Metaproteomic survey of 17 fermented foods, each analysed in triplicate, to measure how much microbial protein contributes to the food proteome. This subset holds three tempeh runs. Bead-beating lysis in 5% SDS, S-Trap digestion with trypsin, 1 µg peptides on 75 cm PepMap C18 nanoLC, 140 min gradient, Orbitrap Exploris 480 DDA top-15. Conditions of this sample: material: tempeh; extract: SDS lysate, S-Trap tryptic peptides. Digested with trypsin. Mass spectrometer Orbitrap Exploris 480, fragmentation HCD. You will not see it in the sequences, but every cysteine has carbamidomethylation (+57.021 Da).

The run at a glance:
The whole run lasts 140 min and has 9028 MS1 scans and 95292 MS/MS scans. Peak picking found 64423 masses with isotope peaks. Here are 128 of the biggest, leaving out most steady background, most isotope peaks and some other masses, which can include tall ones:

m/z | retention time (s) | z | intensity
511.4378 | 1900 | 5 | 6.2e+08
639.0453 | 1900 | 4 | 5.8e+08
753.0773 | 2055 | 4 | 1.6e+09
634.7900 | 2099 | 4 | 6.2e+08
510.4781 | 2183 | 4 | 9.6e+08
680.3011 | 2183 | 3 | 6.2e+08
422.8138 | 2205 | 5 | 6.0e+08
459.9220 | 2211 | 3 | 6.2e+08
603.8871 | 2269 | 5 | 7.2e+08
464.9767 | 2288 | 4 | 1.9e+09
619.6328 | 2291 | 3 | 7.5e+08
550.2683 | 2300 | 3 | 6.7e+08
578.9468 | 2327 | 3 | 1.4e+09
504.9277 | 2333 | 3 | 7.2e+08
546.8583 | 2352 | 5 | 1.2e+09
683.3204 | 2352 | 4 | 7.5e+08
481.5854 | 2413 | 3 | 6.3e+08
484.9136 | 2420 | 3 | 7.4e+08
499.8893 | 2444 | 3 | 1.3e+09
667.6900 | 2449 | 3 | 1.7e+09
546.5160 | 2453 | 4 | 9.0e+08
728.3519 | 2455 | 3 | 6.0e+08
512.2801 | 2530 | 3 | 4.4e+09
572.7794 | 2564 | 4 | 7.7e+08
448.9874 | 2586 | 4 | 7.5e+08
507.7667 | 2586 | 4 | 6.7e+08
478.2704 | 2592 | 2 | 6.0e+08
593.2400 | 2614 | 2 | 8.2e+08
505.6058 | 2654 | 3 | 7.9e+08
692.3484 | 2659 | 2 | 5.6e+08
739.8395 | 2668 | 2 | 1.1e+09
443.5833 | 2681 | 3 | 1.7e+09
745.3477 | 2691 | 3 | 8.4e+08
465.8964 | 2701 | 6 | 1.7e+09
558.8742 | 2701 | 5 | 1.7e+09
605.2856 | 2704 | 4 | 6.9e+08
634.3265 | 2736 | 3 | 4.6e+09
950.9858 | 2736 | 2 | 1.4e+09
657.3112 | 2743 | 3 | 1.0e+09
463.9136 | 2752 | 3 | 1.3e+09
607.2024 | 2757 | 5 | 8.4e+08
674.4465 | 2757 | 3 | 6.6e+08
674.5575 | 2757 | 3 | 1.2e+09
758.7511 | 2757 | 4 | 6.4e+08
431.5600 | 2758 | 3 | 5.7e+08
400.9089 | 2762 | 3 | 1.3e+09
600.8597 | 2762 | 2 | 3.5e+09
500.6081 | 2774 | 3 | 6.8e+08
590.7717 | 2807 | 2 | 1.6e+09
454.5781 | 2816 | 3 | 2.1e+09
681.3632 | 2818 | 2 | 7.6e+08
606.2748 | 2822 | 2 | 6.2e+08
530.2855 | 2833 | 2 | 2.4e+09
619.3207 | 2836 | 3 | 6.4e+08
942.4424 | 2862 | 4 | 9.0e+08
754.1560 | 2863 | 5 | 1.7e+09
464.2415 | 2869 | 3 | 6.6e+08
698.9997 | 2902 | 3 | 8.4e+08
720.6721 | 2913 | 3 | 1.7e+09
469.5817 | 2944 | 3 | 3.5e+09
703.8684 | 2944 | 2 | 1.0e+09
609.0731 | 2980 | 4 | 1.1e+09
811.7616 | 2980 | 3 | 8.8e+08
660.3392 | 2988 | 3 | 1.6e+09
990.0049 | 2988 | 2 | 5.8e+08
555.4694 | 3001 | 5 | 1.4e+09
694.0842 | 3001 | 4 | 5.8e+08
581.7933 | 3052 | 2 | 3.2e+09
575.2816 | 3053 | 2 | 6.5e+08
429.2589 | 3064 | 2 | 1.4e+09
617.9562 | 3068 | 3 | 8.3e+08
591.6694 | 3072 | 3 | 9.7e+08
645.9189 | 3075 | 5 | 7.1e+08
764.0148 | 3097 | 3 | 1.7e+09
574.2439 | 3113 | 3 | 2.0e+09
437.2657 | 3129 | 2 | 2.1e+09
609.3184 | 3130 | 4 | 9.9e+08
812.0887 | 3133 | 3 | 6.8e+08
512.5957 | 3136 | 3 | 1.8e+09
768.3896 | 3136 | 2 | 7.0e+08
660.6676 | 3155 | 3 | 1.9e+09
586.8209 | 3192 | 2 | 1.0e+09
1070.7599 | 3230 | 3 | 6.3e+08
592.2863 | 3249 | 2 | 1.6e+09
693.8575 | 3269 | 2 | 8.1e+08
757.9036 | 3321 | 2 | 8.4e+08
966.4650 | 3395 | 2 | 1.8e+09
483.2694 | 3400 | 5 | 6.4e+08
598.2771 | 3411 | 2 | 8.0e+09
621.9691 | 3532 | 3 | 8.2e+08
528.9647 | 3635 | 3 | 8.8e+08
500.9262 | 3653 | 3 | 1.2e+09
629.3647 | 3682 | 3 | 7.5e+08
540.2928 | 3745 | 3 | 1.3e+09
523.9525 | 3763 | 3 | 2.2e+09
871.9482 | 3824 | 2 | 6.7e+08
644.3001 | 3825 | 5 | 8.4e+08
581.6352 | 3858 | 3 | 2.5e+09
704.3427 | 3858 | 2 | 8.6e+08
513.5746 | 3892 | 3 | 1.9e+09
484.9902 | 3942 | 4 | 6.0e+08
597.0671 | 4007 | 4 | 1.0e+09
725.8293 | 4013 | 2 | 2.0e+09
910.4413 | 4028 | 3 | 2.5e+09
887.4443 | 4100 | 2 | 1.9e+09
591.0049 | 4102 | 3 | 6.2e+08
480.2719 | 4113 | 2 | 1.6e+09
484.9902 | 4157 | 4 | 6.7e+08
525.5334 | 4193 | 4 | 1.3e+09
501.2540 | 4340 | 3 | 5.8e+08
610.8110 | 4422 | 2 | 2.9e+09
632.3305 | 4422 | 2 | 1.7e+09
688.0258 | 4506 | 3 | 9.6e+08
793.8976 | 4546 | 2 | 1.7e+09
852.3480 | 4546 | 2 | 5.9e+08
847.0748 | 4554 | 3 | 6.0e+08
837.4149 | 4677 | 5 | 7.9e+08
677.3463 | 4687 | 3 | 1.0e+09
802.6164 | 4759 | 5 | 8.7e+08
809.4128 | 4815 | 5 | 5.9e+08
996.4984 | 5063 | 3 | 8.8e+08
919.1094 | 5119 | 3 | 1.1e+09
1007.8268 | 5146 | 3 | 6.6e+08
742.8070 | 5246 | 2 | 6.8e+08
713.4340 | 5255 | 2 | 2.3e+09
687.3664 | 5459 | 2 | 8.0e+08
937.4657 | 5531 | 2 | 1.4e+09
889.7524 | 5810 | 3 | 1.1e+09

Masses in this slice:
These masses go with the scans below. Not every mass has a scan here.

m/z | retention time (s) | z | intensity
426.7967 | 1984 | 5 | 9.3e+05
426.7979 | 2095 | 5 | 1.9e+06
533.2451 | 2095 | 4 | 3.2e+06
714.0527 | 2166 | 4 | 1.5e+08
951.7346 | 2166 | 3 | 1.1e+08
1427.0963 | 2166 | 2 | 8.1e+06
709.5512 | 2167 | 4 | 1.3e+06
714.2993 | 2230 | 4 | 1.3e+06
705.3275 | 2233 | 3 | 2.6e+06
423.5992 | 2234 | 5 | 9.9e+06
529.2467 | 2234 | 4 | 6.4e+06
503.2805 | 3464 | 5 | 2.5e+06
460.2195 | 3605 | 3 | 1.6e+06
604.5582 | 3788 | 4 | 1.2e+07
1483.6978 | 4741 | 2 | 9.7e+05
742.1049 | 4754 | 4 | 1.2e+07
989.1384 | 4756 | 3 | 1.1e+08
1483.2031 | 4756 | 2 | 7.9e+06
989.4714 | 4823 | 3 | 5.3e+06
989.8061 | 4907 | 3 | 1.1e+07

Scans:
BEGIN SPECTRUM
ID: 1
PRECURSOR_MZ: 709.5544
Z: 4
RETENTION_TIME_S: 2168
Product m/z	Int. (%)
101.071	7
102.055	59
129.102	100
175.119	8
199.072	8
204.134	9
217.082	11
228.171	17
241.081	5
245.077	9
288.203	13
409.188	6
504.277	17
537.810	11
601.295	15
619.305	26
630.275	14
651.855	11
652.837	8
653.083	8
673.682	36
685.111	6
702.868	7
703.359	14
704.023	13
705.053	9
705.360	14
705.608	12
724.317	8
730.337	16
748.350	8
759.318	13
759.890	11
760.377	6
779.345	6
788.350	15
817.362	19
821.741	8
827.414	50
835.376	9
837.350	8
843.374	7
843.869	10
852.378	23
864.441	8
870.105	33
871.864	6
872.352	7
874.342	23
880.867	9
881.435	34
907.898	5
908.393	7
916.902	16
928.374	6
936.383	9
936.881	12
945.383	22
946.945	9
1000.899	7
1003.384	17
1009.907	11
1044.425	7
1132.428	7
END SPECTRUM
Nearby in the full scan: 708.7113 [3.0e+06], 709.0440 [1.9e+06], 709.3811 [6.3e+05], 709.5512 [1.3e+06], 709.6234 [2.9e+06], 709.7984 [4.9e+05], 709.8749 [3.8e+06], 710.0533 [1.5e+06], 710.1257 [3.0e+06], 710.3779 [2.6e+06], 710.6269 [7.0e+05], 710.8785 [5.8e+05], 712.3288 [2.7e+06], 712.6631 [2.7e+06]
Rank 1: KQEEDEDEEQQRESEES[Dehydrated]EDSELR
How sure: tentative, 55%
Runners-up: KQEEDEDEEQQRES[Dehydrated]EESEDSELR (doubtful, 10%); KQEEDEDEEQQRESEE[Dehydrated]SEDSELR (doubtful, 5%); KQEEDEDEEQQRESE[Dehydrated]ESEDSELR (doubtful, 5%)
Fragment ions (best match): 102.055 E immonium, 619.305 y5+, 874.342 b7+, 852.378 y14++, 945.383 b15++, 817.362 y7+, 1003.384 b8+, 504.277 y4+, 916.902 y15++, 730.337 y6-H2O+, 601.295 y5-H2O+, 788.350 y13++, 630.275 b5+, 759.318 b6+, 288.203 y2+, 936.881 b15-NH3++, 1009.907 b16++, 217.082 int. ES, 843.869 y14-NH3++, 880.867 b14++, 245.077 int. ED, 936.383 b15-H2O++, 705.053 p-H2O++++, 199.072 int. ES[Dehydrated], 748.350 y6+, 724.317 y12++, 837.350 b13++, 175.119 y1+, 101.071 Q immonium, 908.393 y15-NH3++, 843.374 y14-H2O++, 1132.428 b9+, 1044.425 b17++, 872.352 b14-NH3++, 1000.899 b16-H2O++, 871.864 b14-H2O++, 409.188 y7++, 779.345 y13-H2O++, 907.898 y15-H2O++

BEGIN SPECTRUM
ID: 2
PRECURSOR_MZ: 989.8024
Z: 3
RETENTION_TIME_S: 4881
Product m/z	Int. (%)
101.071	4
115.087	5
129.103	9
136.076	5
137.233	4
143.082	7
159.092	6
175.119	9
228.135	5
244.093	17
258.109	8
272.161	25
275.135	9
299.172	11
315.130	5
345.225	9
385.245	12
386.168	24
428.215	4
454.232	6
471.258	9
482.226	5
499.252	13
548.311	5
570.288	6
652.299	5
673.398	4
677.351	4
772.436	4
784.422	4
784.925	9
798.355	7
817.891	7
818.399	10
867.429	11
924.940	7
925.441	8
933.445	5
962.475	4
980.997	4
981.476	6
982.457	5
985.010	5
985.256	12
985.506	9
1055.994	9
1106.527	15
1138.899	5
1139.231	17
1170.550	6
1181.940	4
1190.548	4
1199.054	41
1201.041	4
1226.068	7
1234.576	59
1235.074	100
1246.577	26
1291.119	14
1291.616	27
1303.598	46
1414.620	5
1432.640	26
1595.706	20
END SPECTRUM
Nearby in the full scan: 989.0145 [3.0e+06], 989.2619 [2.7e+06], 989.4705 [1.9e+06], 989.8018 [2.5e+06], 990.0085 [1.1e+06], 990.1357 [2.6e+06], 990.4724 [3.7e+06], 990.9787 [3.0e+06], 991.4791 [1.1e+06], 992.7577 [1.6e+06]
Rank 1: AADQIAGQTFN[Deamidated]DVGRFDEEEGVVNVER picked at isotope +1
How sure: fairly confident, 90%
Fragment ions: 1235.074 y22++ iso1, 1234.576 y22++, 1199.054 y21++, 1291.616 y23++ iso1, 386.168 b4+, 1106.527 y19++, 1291.119 y23++, 499.252 b5+, 867.429 y15++, 818.399 y14++ iso1, 1055.994 y18++, 471.258 a5+, 175.119 y1+, 925.441 y16++ iso1, 258.109 b3+, 1226.068 y22-NH3++, 143.082 b2+, 924.940 y16++, 817.891 y14++, 1170.550 y20++, 570.288 b6+, 115.087 a2+, 982.457 y17++, 315.130 int. ADQ, 482.226 b5-NH3+, 101.071 Q immonium, 1190.548 y21-NH3++, 772.436 y7+, 428.215 int. ADQI

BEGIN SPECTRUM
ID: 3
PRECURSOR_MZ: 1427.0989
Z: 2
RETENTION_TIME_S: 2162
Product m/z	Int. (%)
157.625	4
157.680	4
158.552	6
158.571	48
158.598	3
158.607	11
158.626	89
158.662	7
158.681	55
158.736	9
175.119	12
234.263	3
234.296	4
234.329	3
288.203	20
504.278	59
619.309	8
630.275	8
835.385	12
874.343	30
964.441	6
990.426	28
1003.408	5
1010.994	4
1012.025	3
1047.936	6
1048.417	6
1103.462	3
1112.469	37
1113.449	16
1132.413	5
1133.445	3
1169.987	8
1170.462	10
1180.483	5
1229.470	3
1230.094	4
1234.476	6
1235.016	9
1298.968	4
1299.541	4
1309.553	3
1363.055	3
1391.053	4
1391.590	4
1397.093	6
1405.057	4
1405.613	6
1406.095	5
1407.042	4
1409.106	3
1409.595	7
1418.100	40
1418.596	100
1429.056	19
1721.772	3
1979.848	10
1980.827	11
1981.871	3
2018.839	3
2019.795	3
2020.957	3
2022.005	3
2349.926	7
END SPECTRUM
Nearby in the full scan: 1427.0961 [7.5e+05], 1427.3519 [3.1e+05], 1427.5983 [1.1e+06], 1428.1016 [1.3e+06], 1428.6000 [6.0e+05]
Rank 1: KQEEDEDEEQQRESEESEDSELR
How sure: confident, 99%
Fragment ions: 1418.596 p-NH3++, 504.278 y4+, 1418.100 p-H2O++, 1112.469 y18++, 874.343 b7+, 990.426 y16++, 288.203 y2+, 175.119 y1+, 835.385 y7+, 1979.848 y16+, 619.309 y5+, 1169.987 y19++, 630.275 b5+, 2349.926 b19+, 1234.476 y20++, 1047.936 y17++, 964.441 y8+, 1180.483 y10+, 1132.413 b9+, 1363.055 y22++, 1721.772 y14+, 1309.553 y11+, 2018.839 b16+, 1103.462 y18-H2O++

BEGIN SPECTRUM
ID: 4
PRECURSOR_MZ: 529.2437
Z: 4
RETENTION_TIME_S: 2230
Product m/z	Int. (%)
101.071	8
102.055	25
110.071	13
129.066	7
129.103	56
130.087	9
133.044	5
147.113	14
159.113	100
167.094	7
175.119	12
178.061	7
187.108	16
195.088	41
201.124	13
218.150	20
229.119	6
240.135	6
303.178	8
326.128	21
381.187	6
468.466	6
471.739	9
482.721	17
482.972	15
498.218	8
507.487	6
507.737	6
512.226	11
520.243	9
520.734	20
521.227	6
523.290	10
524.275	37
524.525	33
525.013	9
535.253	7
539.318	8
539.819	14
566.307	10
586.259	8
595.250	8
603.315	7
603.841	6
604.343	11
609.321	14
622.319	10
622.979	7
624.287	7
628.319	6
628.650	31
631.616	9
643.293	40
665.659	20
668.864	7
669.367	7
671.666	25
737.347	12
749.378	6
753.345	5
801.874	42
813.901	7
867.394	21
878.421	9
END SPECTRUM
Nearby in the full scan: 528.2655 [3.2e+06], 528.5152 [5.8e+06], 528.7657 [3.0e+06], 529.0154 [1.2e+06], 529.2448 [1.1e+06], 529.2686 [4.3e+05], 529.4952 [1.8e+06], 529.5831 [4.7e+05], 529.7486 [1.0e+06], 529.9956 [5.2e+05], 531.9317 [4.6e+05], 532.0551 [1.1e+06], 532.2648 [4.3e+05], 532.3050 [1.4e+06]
Rank 1: SVGHMPSTKEEGHDFQEAK
How sure: confident, 99%
Fragment ions: 159.113 a2+, 129.103 y1-H2O+, 801.874 y14++, 643.293 y17+++, 102.055 E immonium, 326.128 int. GHM, 867.394 y15++, 218.150 y2+, 482.721 y17++++, 187.108 b2+, 482.972 y17++++ iso1, 147.113 y1+, 201.124 y2-NH3+, 110.071 H immonium, 737.347 y6+, 512.226 b5+, 622.319 y5+, 130.087 y1-NH3+, 586.259 y10-H2O++, 101.071 Q immonium, 498.218 b14+++, 624.287 y16+++, 381.187 b4+, 507.737 y18++++ iso1, 468.466 y16++++, 507.487 y18++++, 753.345 y13++

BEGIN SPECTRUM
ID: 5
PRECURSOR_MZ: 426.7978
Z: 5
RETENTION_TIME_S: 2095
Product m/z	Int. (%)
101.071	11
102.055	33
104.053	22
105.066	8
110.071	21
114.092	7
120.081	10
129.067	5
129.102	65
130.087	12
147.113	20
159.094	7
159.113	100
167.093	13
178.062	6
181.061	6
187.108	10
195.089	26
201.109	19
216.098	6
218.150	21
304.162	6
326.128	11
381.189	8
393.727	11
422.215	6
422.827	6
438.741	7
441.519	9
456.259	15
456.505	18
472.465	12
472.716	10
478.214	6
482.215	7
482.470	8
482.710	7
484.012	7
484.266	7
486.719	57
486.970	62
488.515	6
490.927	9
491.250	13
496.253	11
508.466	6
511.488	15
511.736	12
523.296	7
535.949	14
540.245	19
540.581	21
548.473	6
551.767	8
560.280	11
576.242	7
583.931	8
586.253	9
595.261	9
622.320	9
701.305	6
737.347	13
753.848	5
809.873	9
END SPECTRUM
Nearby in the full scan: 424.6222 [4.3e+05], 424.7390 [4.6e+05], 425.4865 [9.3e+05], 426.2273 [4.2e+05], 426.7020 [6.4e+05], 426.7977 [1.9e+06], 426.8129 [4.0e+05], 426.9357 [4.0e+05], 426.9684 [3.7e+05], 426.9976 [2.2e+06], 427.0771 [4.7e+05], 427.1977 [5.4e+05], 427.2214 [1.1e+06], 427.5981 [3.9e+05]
Relative to scan 4, the neutral mass is about 16.01 Da heavier. The peaks in common include that scan's b2+, b4+, y1+, y2+, y5+ and y6+.
Rank 1: SVGHM[Oxidation]PSTKEEGHDFQEAK
How sure: tentative, 50%
Runners-up: SVGHMP[Oxidation]STKEEGHDFQEAK (doubtful, 35%)
Fragment ions (best match): 159.113 a2+, 129.102 y1-H2O+, 102.055 E immonium, 104.053 M immonium, 218.150 y2+, 110.071 H immonium, 147.113 y1+, 737.347 y6+, 130.087 y1-NH3+, 101.071 Q immonium, 187.108 b2+, 120.081 F immonium, 595.261 y10++, 622.320 y5+, 586.253 y10-H2O++, 583.931 y15+++, 381.189 b4+

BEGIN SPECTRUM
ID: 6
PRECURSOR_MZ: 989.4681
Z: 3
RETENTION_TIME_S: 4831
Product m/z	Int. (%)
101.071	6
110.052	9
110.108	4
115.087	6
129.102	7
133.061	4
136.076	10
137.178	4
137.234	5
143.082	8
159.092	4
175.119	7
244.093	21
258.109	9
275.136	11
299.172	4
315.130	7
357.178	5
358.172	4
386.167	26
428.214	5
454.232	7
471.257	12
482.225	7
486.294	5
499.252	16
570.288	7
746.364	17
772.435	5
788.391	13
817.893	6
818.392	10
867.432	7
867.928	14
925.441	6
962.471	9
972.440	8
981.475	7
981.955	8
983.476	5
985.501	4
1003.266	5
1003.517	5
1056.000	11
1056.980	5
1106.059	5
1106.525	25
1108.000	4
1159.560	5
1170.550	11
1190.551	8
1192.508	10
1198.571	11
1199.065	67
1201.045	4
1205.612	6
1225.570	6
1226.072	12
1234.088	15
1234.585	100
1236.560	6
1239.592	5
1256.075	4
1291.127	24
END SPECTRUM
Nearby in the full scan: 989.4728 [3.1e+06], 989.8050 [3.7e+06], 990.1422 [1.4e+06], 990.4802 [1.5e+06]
Rank 1: AADQIAGQTFN[Deamidated]DVGRFDEEEGVVNVER
How sure: tentative, 50%
Fragment ions: 1234.585 y22++, 1199.065 y21++, 386.167 b4+, 1106.525 y19++, 1291.127 y23++, 244.093 int. DQ, 499.252 b5+, 867.928 y15++ iso1, 471.257 a5+, 1226.072 y22-NH3++, 1056.000 y18++, 1170.550 y20++, 818.392 y14++ iso1, 258.109 b3+, 1190.551 y21-NH3++, 143.082 b2+, 867.432 y15++, 175.119 y1+, 570.288 b6+, 315.130 int. ADQ, 482.225 b5-NH3+, 101.071 Q immonium, 1225.570 b23++, 817.893 y14++, 115.087 a2+, 428.214 int. ADQI, 1159.560 y10+, 983.476 p-H2O+++, 357.178 int. DQI, 772.435 y7+, 358.172 a4+

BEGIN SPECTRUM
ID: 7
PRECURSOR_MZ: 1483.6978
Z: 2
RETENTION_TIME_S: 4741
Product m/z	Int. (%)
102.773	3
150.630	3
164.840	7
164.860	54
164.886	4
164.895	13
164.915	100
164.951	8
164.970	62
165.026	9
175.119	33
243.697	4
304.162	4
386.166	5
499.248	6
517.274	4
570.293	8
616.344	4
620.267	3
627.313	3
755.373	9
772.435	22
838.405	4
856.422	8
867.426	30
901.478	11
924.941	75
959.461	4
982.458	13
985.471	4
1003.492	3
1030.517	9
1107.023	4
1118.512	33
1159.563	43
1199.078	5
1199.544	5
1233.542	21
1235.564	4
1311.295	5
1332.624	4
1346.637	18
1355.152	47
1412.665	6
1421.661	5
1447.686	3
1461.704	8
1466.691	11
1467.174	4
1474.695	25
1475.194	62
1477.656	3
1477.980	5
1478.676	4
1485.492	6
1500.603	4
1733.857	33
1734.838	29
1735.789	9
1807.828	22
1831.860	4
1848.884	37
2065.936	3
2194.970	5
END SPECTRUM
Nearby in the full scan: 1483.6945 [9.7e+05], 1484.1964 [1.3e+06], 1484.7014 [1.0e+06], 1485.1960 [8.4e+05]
Rank 1: AADQIAGQTFN[Deamidated]DVGRFDEEEGVVNVER
How sure: confident, 99%
Fragment ions: 924.941 y16++, 1475.194 p-NH3++, 1355.152 y24++, 1159.563 y10+, 1848.884 y16+, 1118.512 b11+, 1733.857 y15+, 175.119 y1+, 867.426 y15++, 1474.695 p-H2O++, 772.435 y7+, 1807.828 b17+, 1233.542 b12+, 1346.637 y24-NH3++, 982.458 y17++, 901.478 y8+, 1030.517 y9+, 755.373 b8+, 570.293 b6+, 856.422 b9+, 499.248 b5+, 1412.665 y25++, 386.166 b4+, 1421.661 y12+, 2194.970 b20+, 616.344 y5+, 838.405 b9-H2O+, 1831.860 y16-NH3+, 517.274 y4+, 985.471 b10-H2O+, 304.162 y2+, 1332.624 b13+, 2065.936 b19+, 1003.492 b10+, 627.313 b7+

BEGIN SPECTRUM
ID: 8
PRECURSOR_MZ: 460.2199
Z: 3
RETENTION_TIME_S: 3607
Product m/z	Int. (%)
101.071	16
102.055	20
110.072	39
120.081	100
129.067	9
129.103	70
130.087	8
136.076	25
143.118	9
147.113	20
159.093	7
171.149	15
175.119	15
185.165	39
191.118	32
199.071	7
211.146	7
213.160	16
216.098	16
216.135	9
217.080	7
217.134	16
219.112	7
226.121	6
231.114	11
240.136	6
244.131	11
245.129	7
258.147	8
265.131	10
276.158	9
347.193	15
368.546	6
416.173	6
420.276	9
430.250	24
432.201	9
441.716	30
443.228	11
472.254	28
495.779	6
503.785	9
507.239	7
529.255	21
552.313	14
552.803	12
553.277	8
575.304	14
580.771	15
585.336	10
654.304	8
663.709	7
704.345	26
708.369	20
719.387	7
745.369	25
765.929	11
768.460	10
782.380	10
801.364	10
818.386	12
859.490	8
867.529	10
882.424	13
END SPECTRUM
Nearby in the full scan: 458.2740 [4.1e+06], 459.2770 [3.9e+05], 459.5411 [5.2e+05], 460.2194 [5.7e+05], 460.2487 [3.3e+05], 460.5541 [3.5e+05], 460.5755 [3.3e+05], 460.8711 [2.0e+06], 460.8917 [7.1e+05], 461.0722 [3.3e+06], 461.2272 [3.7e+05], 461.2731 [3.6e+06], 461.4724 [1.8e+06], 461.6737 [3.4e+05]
Rank 1: AFFMHCLPAER
How sure: confident, 99%
Fragment ions: 120.081 F immonium, 110.072 H immonium, 191.118 a2+, 441.716 y7++, 472.254 y4+, 745.369 y6+, 102.055 E immonium, 175.119 y1+, 580.771 y9++, 882.424 y7+, 585.336 y5+, 654.304 y10++, 507.239 y8++, 219.112 b2+, 416.173 int. FMH

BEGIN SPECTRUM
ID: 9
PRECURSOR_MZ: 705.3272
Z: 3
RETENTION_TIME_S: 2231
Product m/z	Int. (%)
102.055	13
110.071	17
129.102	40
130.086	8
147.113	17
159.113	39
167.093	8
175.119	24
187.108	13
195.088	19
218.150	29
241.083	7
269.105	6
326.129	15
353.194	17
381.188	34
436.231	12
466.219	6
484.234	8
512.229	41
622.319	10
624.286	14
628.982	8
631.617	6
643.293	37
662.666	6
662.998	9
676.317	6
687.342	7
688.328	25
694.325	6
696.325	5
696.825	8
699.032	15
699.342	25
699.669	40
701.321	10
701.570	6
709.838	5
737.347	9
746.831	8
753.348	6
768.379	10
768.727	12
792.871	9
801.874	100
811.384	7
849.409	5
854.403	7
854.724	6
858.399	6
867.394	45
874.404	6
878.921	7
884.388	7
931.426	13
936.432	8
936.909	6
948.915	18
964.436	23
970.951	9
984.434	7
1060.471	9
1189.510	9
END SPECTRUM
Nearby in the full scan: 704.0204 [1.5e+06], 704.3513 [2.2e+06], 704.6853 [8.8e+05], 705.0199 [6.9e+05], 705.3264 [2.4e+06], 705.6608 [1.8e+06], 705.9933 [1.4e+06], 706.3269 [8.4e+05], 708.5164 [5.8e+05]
The same neutral mass as scan 4, in a different charge state and at about the same time. The peaks in common include scan 4's y2+, y5+, y6+, y13++, y14++, y15++, y16+++ and y17+++.
Rank 1: SVGHMPSTKEEGHDFQEAK
How sure: confident, 99%
Fragment ions: 801.874 y14++, 867.394 y15++, 512.229 b5+, 129.102 y1-H2O+, 159.113 a2+, 643.293 y17+++, 381.188 b4+, 218.150 y2+, 964.436 y17++, 195.088 int. GH, 948.915 b17++, 353.194 a4+, 147.113 y1+, 110.071 H immonium, 326.129 int. GHM, 624.286 y16+++, 931.426 y8+, 102.055 E immonium, 187.108 b2+, 622.319 y5+, 701.321 y12-NH3++, 737.347 y6+, 1060.471 y9+, 792.871 y14-H2O++, 1189.510 y10+, 484.234 a5+, 130.086 y1-NH3+, 746.831 b14++, 167.093 int. GH-CO, 984.434 b18++, 884.388 b16++, 269.105 int. HM, 753.348 y13++, 676.317 y18+++, 466.219 y8++, 874.404 y7+, 709.838 y12++

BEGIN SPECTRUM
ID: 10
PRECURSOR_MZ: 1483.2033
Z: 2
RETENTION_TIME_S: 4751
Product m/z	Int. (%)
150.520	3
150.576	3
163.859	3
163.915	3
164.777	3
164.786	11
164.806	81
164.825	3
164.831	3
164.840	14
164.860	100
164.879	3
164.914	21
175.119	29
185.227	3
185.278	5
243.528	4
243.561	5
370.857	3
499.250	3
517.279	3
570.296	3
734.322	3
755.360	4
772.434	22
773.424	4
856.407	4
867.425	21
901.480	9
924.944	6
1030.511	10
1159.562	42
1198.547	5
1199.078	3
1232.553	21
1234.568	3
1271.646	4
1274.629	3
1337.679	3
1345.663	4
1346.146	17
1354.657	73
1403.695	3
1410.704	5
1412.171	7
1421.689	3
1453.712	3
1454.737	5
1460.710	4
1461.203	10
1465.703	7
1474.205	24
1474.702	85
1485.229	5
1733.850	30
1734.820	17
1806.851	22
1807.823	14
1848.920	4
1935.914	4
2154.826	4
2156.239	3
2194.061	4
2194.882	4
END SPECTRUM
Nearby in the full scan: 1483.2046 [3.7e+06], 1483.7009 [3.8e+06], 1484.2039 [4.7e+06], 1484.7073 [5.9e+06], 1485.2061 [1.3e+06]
Against scan 7, the neutral mass is about 0.99 Da lighter. Recurring here: scan 7's y4+, y7+, y8+, y9+, y10+, y15+, y15++ and y16++. Shifted by that mass, divided by the ion's charge: that scan's b12+ to 1232.553, b17+ to 1806.851, y24++ to 1354.657, y25++ to 1412.171.
Rank 1: AADQIAGQTFNDVGRFDEEEGVVNVER
How sure: confident, 99%
Fragment ions: 1474.702 p-NH3++, 1354.657 y24++, 1159.562 y10+, 1733.850 y15+, 175.119 y1+, 1474.205 p-H2O++, 1806.851 b17+, 772.434 y7+, 1232.553 b12+, 867.425 y15++, 1346.146 y24-NH3++, 1030.511 y9+, 901.480 y8+, 1412.171 y25++, 924.944 y16++, 1198.547 y21++, 755.360 b8+, 1345.663 y24-H2O++, 1935.914 b18+, 856.407 b9+, 517.279 y4+, 499.250 b5+, 570.296 b6+

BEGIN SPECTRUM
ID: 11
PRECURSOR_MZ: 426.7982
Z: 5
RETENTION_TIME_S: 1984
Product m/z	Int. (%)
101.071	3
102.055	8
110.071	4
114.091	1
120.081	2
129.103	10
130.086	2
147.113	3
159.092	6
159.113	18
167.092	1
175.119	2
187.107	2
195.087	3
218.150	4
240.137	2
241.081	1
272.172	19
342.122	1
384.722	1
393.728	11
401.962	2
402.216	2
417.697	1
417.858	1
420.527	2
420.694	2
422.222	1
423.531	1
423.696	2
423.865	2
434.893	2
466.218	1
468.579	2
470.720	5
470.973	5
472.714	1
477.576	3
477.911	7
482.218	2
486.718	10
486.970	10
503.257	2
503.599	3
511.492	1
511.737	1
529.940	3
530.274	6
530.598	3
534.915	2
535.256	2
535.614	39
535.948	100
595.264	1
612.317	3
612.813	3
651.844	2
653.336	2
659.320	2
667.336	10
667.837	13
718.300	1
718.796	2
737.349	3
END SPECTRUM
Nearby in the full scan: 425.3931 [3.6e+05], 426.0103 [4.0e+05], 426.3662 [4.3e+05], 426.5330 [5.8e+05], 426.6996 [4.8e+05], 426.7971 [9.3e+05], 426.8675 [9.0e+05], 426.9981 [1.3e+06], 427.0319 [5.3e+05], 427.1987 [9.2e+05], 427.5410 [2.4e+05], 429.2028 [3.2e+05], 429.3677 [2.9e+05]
Against scan 9, the neutral mass is about 15.99 Da heavier. Shared peaks include scan 9's b2+, y1+, y2+, y6+ and y8++.
Rank 1: SVGHM[Oxidation]PSTKEEGHDFQEAK
How sure: leaning, 80%
Fragment ions: 159.113 a2+, 129.103 y1-H2O+, 102.055 E immonium, 110.071 H immonium, 218.150 y2+, 147.113 y1+, 737.349 y6+, 101.071 Q immonium, 659.320 y11++, 130.086 y1-NH3+, 187.107 b2+, 120.081 F immonium, 534.915 y14+++, 595.264 y10++, 466.218 y8++

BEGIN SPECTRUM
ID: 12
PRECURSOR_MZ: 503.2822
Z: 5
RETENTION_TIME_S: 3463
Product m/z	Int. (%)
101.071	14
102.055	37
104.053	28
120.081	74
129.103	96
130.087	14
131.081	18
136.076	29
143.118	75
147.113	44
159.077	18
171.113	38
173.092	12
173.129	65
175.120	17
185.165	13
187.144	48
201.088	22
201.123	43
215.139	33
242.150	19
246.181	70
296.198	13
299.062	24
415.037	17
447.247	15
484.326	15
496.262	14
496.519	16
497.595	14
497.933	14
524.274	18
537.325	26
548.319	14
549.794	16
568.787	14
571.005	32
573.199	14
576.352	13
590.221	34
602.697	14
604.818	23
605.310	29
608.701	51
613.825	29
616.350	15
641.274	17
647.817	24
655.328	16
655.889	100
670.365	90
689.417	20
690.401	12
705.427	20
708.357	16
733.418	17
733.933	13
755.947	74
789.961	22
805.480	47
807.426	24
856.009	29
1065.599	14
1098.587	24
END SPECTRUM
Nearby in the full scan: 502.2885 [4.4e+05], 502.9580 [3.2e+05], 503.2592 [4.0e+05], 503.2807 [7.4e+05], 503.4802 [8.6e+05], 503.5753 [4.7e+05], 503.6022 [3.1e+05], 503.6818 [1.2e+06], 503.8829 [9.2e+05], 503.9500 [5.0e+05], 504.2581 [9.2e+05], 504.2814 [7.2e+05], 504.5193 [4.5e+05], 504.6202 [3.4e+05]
Rank 1: ASMENGVLTVTVPKEEIKKPDVK
How sure: fairly confident, 90%
Fragment ions: 655.889 y11++, 129.103 y1-H2O+, 755.947 y13++, 246.181 y2+, 608.701 y16+++, 805.480 y14++, 147.113 y1+, 102.055 E immonium, 590.221 b6+, 571.005 y15+++, 856.009 y15++, 104.053 M immonium, 537.325 y14+++, 705.427 y12++, 159.077 b2+, 131.081 a2+, 130.087 y1-NH3+, 573.199 b6-NH3+

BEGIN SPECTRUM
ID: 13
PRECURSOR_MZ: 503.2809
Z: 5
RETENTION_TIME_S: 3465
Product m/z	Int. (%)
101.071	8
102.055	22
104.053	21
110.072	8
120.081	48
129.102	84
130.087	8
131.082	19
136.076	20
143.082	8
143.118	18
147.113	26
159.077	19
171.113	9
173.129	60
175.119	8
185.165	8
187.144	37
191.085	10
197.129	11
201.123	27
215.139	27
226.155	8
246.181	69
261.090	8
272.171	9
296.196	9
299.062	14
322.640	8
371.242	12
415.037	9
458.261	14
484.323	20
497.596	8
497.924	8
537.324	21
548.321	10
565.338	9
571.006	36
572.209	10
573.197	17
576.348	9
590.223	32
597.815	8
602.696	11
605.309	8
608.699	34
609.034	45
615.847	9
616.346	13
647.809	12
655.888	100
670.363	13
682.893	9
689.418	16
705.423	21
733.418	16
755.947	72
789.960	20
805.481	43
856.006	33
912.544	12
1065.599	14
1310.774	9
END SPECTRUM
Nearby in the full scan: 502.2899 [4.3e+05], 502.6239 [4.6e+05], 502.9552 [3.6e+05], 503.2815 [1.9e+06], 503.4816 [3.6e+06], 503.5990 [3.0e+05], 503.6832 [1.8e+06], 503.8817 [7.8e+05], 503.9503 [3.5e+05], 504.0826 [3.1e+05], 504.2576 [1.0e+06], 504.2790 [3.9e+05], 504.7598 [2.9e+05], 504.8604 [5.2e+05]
Same precursor as scan 12 and at about the same time. Recurring here: scan 12's y11++, y12++, y13++, y14++, y14+++, y15++, y15+++ and y16+++.
Rank 1: ASMENGVLTVTVPKEEIKKPDVK
How sure: confident, 99%
Fragment ions: 655.888 y11++, 129.102 y1-H2O+, 755.947 y13++, 246.181 y2+, 173.129 int. TV-CO, 609.034 y16+++ iso1, 805.481 y14++, 187.144 int. LT-CO, 571.006 y15+++, 608.699 y16+++, 856.006 y15++, 590.223 b6+, 201.123 int. TV, 215.139 int. LT, 147.113 y1+, 102.055 E immonium, 537.324 y14+++, 705.423 y12++, 104.053 M immonium, 131.082 a2+, 159.077 b2+, 573.197 b6-NH3+, 458.261 y4+, 912.544 y16++, 197.129 int. VP, 572.209 b6-H2O+, 1310.774 y11+, 261.090 int. ME, 226.155 int. PK, 130.087 y1-NH3+

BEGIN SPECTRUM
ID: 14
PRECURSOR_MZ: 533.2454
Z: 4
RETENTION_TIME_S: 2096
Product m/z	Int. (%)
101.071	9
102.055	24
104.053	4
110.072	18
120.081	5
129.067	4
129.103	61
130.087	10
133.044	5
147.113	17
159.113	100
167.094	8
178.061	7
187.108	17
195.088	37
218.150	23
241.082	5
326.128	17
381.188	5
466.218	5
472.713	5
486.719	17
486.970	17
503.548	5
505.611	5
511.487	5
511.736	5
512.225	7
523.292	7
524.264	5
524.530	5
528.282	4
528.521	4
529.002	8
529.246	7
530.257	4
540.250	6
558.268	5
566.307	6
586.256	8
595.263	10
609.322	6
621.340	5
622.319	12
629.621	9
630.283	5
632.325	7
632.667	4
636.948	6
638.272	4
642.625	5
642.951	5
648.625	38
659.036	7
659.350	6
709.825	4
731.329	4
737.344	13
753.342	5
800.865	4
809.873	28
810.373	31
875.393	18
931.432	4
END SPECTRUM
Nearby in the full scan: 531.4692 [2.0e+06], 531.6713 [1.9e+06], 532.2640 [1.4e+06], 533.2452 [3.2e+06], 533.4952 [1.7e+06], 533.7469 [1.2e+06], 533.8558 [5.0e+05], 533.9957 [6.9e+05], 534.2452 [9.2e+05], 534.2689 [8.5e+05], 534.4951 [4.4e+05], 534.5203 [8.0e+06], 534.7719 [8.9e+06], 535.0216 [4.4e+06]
Against scan 9, the neutral mass is about 15.99 Da heavier. The peaks in common include that scan's y1+, y2+, y5+, y6+, y8+, y8++, y12++ and y13++. Moved by the same mass, divided by the ion's charge: that scan's y14++ to 809.873, y15++ to 875.393, y16+++ to 629.621, y17+++ to 648.625.
Rank 1: SVGHMP[Oxidation]STKEEGHDFQEAK
How sure: fairly confident, 90%
Runners-up: SVGHM[Oxidation]PSTKEEGHDFQEAK (doubtful, 5%)
Fragment ions (best match): 159.113 a2+, 129.103 y1-H2O+, 648.625 y17+++, 195.088 int. GH, 810.373 y14++ iso1, 809.873 y14++, 102.055 E immonium, 218.150 y2+, 875.393 y15++, 110.072 H immonium, 486.970 y17++++ iso1, 486.719 y17++++, 147.113 y1+, 326.128 int. GHM, 187.108 b2+, 737.344 y6+, 622.319 y5+, 130.087 y1-NH3+, 595.263 y10++, 101.071 Q immonium, 629.621 y16+++, 586.256 y10-H2O++, 167.094 int. GH-CO, 512.225 b5+, 540.250 y14+++, 120.081 F immonium, 466.218 y8++, 503.548 b14+++, 381.188 b4+, 753.342 y13++, 511.736 y18++++ iso1, 511.487 y18++++, 104.053 M immonium, 638.272 b17+++, 931.432 y8+, 800.865 y14-H2O++, 709.825 y12++

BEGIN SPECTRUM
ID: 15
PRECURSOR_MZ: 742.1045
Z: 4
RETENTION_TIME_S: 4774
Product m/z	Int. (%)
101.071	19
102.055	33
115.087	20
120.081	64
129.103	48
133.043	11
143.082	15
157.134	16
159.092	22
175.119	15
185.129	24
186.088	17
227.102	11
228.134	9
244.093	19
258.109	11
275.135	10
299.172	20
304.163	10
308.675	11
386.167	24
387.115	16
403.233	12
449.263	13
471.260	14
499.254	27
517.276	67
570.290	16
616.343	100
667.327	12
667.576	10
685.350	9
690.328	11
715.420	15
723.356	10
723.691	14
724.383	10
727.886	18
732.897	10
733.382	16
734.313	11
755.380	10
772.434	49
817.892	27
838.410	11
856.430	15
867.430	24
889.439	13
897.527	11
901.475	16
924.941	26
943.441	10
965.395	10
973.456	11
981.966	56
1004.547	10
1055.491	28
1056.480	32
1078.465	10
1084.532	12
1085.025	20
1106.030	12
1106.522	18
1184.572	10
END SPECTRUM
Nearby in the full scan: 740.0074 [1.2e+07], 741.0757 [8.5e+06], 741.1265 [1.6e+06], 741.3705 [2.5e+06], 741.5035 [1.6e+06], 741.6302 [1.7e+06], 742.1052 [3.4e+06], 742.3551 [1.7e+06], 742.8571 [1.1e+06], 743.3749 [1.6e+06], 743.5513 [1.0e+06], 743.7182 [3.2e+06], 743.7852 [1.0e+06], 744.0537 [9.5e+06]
The same neutral mass as scan 10, in a different charge state and at about the same time. The peaks in common include that scan's b5+, b6+, y1+, y4+, y7+, y8+, y15++ and y16++.
Rank 1: AADQIAGQTFNDVGRFDEEEGVVNVER
How sure: confident, 99%
Fragment ions: 616.343 y5+, 517.276 y4+, 120.081 F immonium, 981.966 y17++, 772.434 y7+, 102.055 E immonium, 1055.491 y18++, 817.892 y14++, 499.254 b5+, 924.941 y16++, 386.167 b4+, 867.430 y15++, 185.129 int. IA, 115.087 a2+, 244.093 int. DQ, 101.071 Q immonium, 1106.522 y19++ iso1, 186.088 int. GQ, 901.475 y8+, 157.134 int. IA-CO, 570.290 b6+, 143.082 b2+, 175.119 y1+, 471.260 a5+, 403.233 y3+, 1106.030 y19++, 973.456 y17-NH3++, 308.675 y5++, 838.410 b9-H2O+, 258.109 b3+, 304.163 y2+

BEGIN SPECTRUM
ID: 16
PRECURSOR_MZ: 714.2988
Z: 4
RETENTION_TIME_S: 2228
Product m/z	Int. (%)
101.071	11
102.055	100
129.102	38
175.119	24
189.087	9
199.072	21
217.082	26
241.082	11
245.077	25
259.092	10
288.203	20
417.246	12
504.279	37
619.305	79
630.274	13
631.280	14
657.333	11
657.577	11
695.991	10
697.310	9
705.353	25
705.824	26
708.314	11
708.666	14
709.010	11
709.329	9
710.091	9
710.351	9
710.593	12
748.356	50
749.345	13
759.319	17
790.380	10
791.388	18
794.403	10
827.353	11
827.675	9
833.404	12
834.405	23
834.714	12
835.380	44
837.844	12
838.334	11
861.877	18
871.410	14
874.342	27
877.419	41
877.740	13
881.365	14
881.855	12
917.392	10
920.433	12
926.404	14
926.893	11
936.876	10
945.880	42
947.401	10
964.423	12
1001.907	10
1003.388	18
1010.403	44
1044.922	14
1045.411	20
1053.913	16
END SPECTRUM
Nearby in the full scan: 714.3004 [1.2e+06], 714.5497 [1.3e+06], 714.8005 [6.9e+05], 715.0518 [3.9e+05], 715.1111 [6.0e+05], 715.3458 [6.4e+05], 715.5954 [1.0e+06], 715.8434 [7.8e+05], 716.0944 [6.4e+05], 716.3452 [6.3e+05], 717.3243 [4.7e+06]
Compared with scan 3, this peptide measures about 0.98 Da heavier. The peaks in common include that scan's b5+, b7+, y1+, y2+, y4+, y5+, y7+ and y8+.
Rank 1: KQEEDEDEEQ[Deamidated]QRESEESEDSELR
How sure: tentative, 50%
Runners-up: KQEEDEDEEQQ[Deamidated]RESEESEDSELR (tentative, 45%)
Fragment ions (best match): 102.055 E immonium, 619.305 y5+, 748.356 y6+, 1010.403 b16++, 835.380 y7+, 945.880 b15++, 504.279 y4+, 874.342 b7+, 217.082 int. ES, 245.077 int. ED, 175.119 y1+, 199.072 int. ES-H2O, 288.203 y2+, 1045.411 b17-NH3++, 1003.388 b8+, 861.877 y14++, 759.319 b6+, 1053.913 b17++, 881.365 b14++, 926.404 y15++, 630.274 b5+, 964.423 y8+, 837.844 b13++, 417.246 y3+, 241.082 int. EE-H2O, 101.071 Q immonium, 259.092 int. EE, 936.876 b15-H2O++, 917.392 y15-H2O++, 947.401 y8-NH3+, 189.087 int. ES-CO

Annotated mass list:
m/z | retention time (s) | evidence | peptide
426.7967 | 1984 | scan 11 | SVGHM[Oxidation]PSTKEEGHDFQEAK (uncertain)
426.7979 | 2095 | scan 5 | SVGHM[Oxidation]PSTKEEGHDFQEAK (site uncertain)
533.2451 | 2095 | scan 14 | SVGHMP[Oxidation]STKEEGHDFQEAK (site uncertain)
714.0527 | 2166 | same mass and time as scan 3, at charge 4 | KQEEDEDEEQQRESEESEDSELR
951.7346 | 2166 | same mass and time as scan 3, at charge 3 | KQEEDEDEEQQRESEESEDSELR
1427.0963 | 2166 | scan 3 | KQEEDEDEEQQRESEESEDSELR
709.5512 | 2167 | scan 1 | KQEEDEDEEQQRESEES[Dehydrated]EDSELR (uncertain)
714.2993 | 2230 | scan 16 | KQEEDEDEEQ[Deamidated]QRESEESEDSELR (site uncertain)
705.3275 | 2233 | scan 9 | SVGHMPSTKEEGHDFQEAK
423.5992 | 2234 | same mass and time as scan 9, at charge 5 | SVGHMPSTKEEGHDFQEAK
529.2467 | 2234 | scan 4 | SVGHMPSTKEEGHDFQEAK
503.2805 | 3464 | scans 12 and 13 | ASMENGVLTVTVPKEEIKKPDVK
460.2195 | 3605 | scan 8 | AFFMHCLPAER
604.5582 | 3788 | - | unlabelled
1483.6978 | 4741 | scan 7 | AADQIAGQTFN[Deamidated]DVGRFDEEEGVVNVER
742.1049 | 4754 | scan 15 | AADQIAGQTFNDVGRFDEEEGVVNVER
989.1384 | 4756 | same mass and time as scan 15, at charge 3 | AADQIAGQTFNDVGRFDEEEGVVNVER
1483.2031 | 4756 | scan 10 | AADQIAGQTFNDVGRFDEEEGVVNVER
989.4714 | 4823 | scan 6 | AADQIAGQTFN[Deamidated]DVGRFDEEEGVVNVER (uncertain)
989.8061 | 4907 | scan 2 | AADQIAGQTFN[Deamidated]DVGRFDEEEGVVNVER picked at isotope +1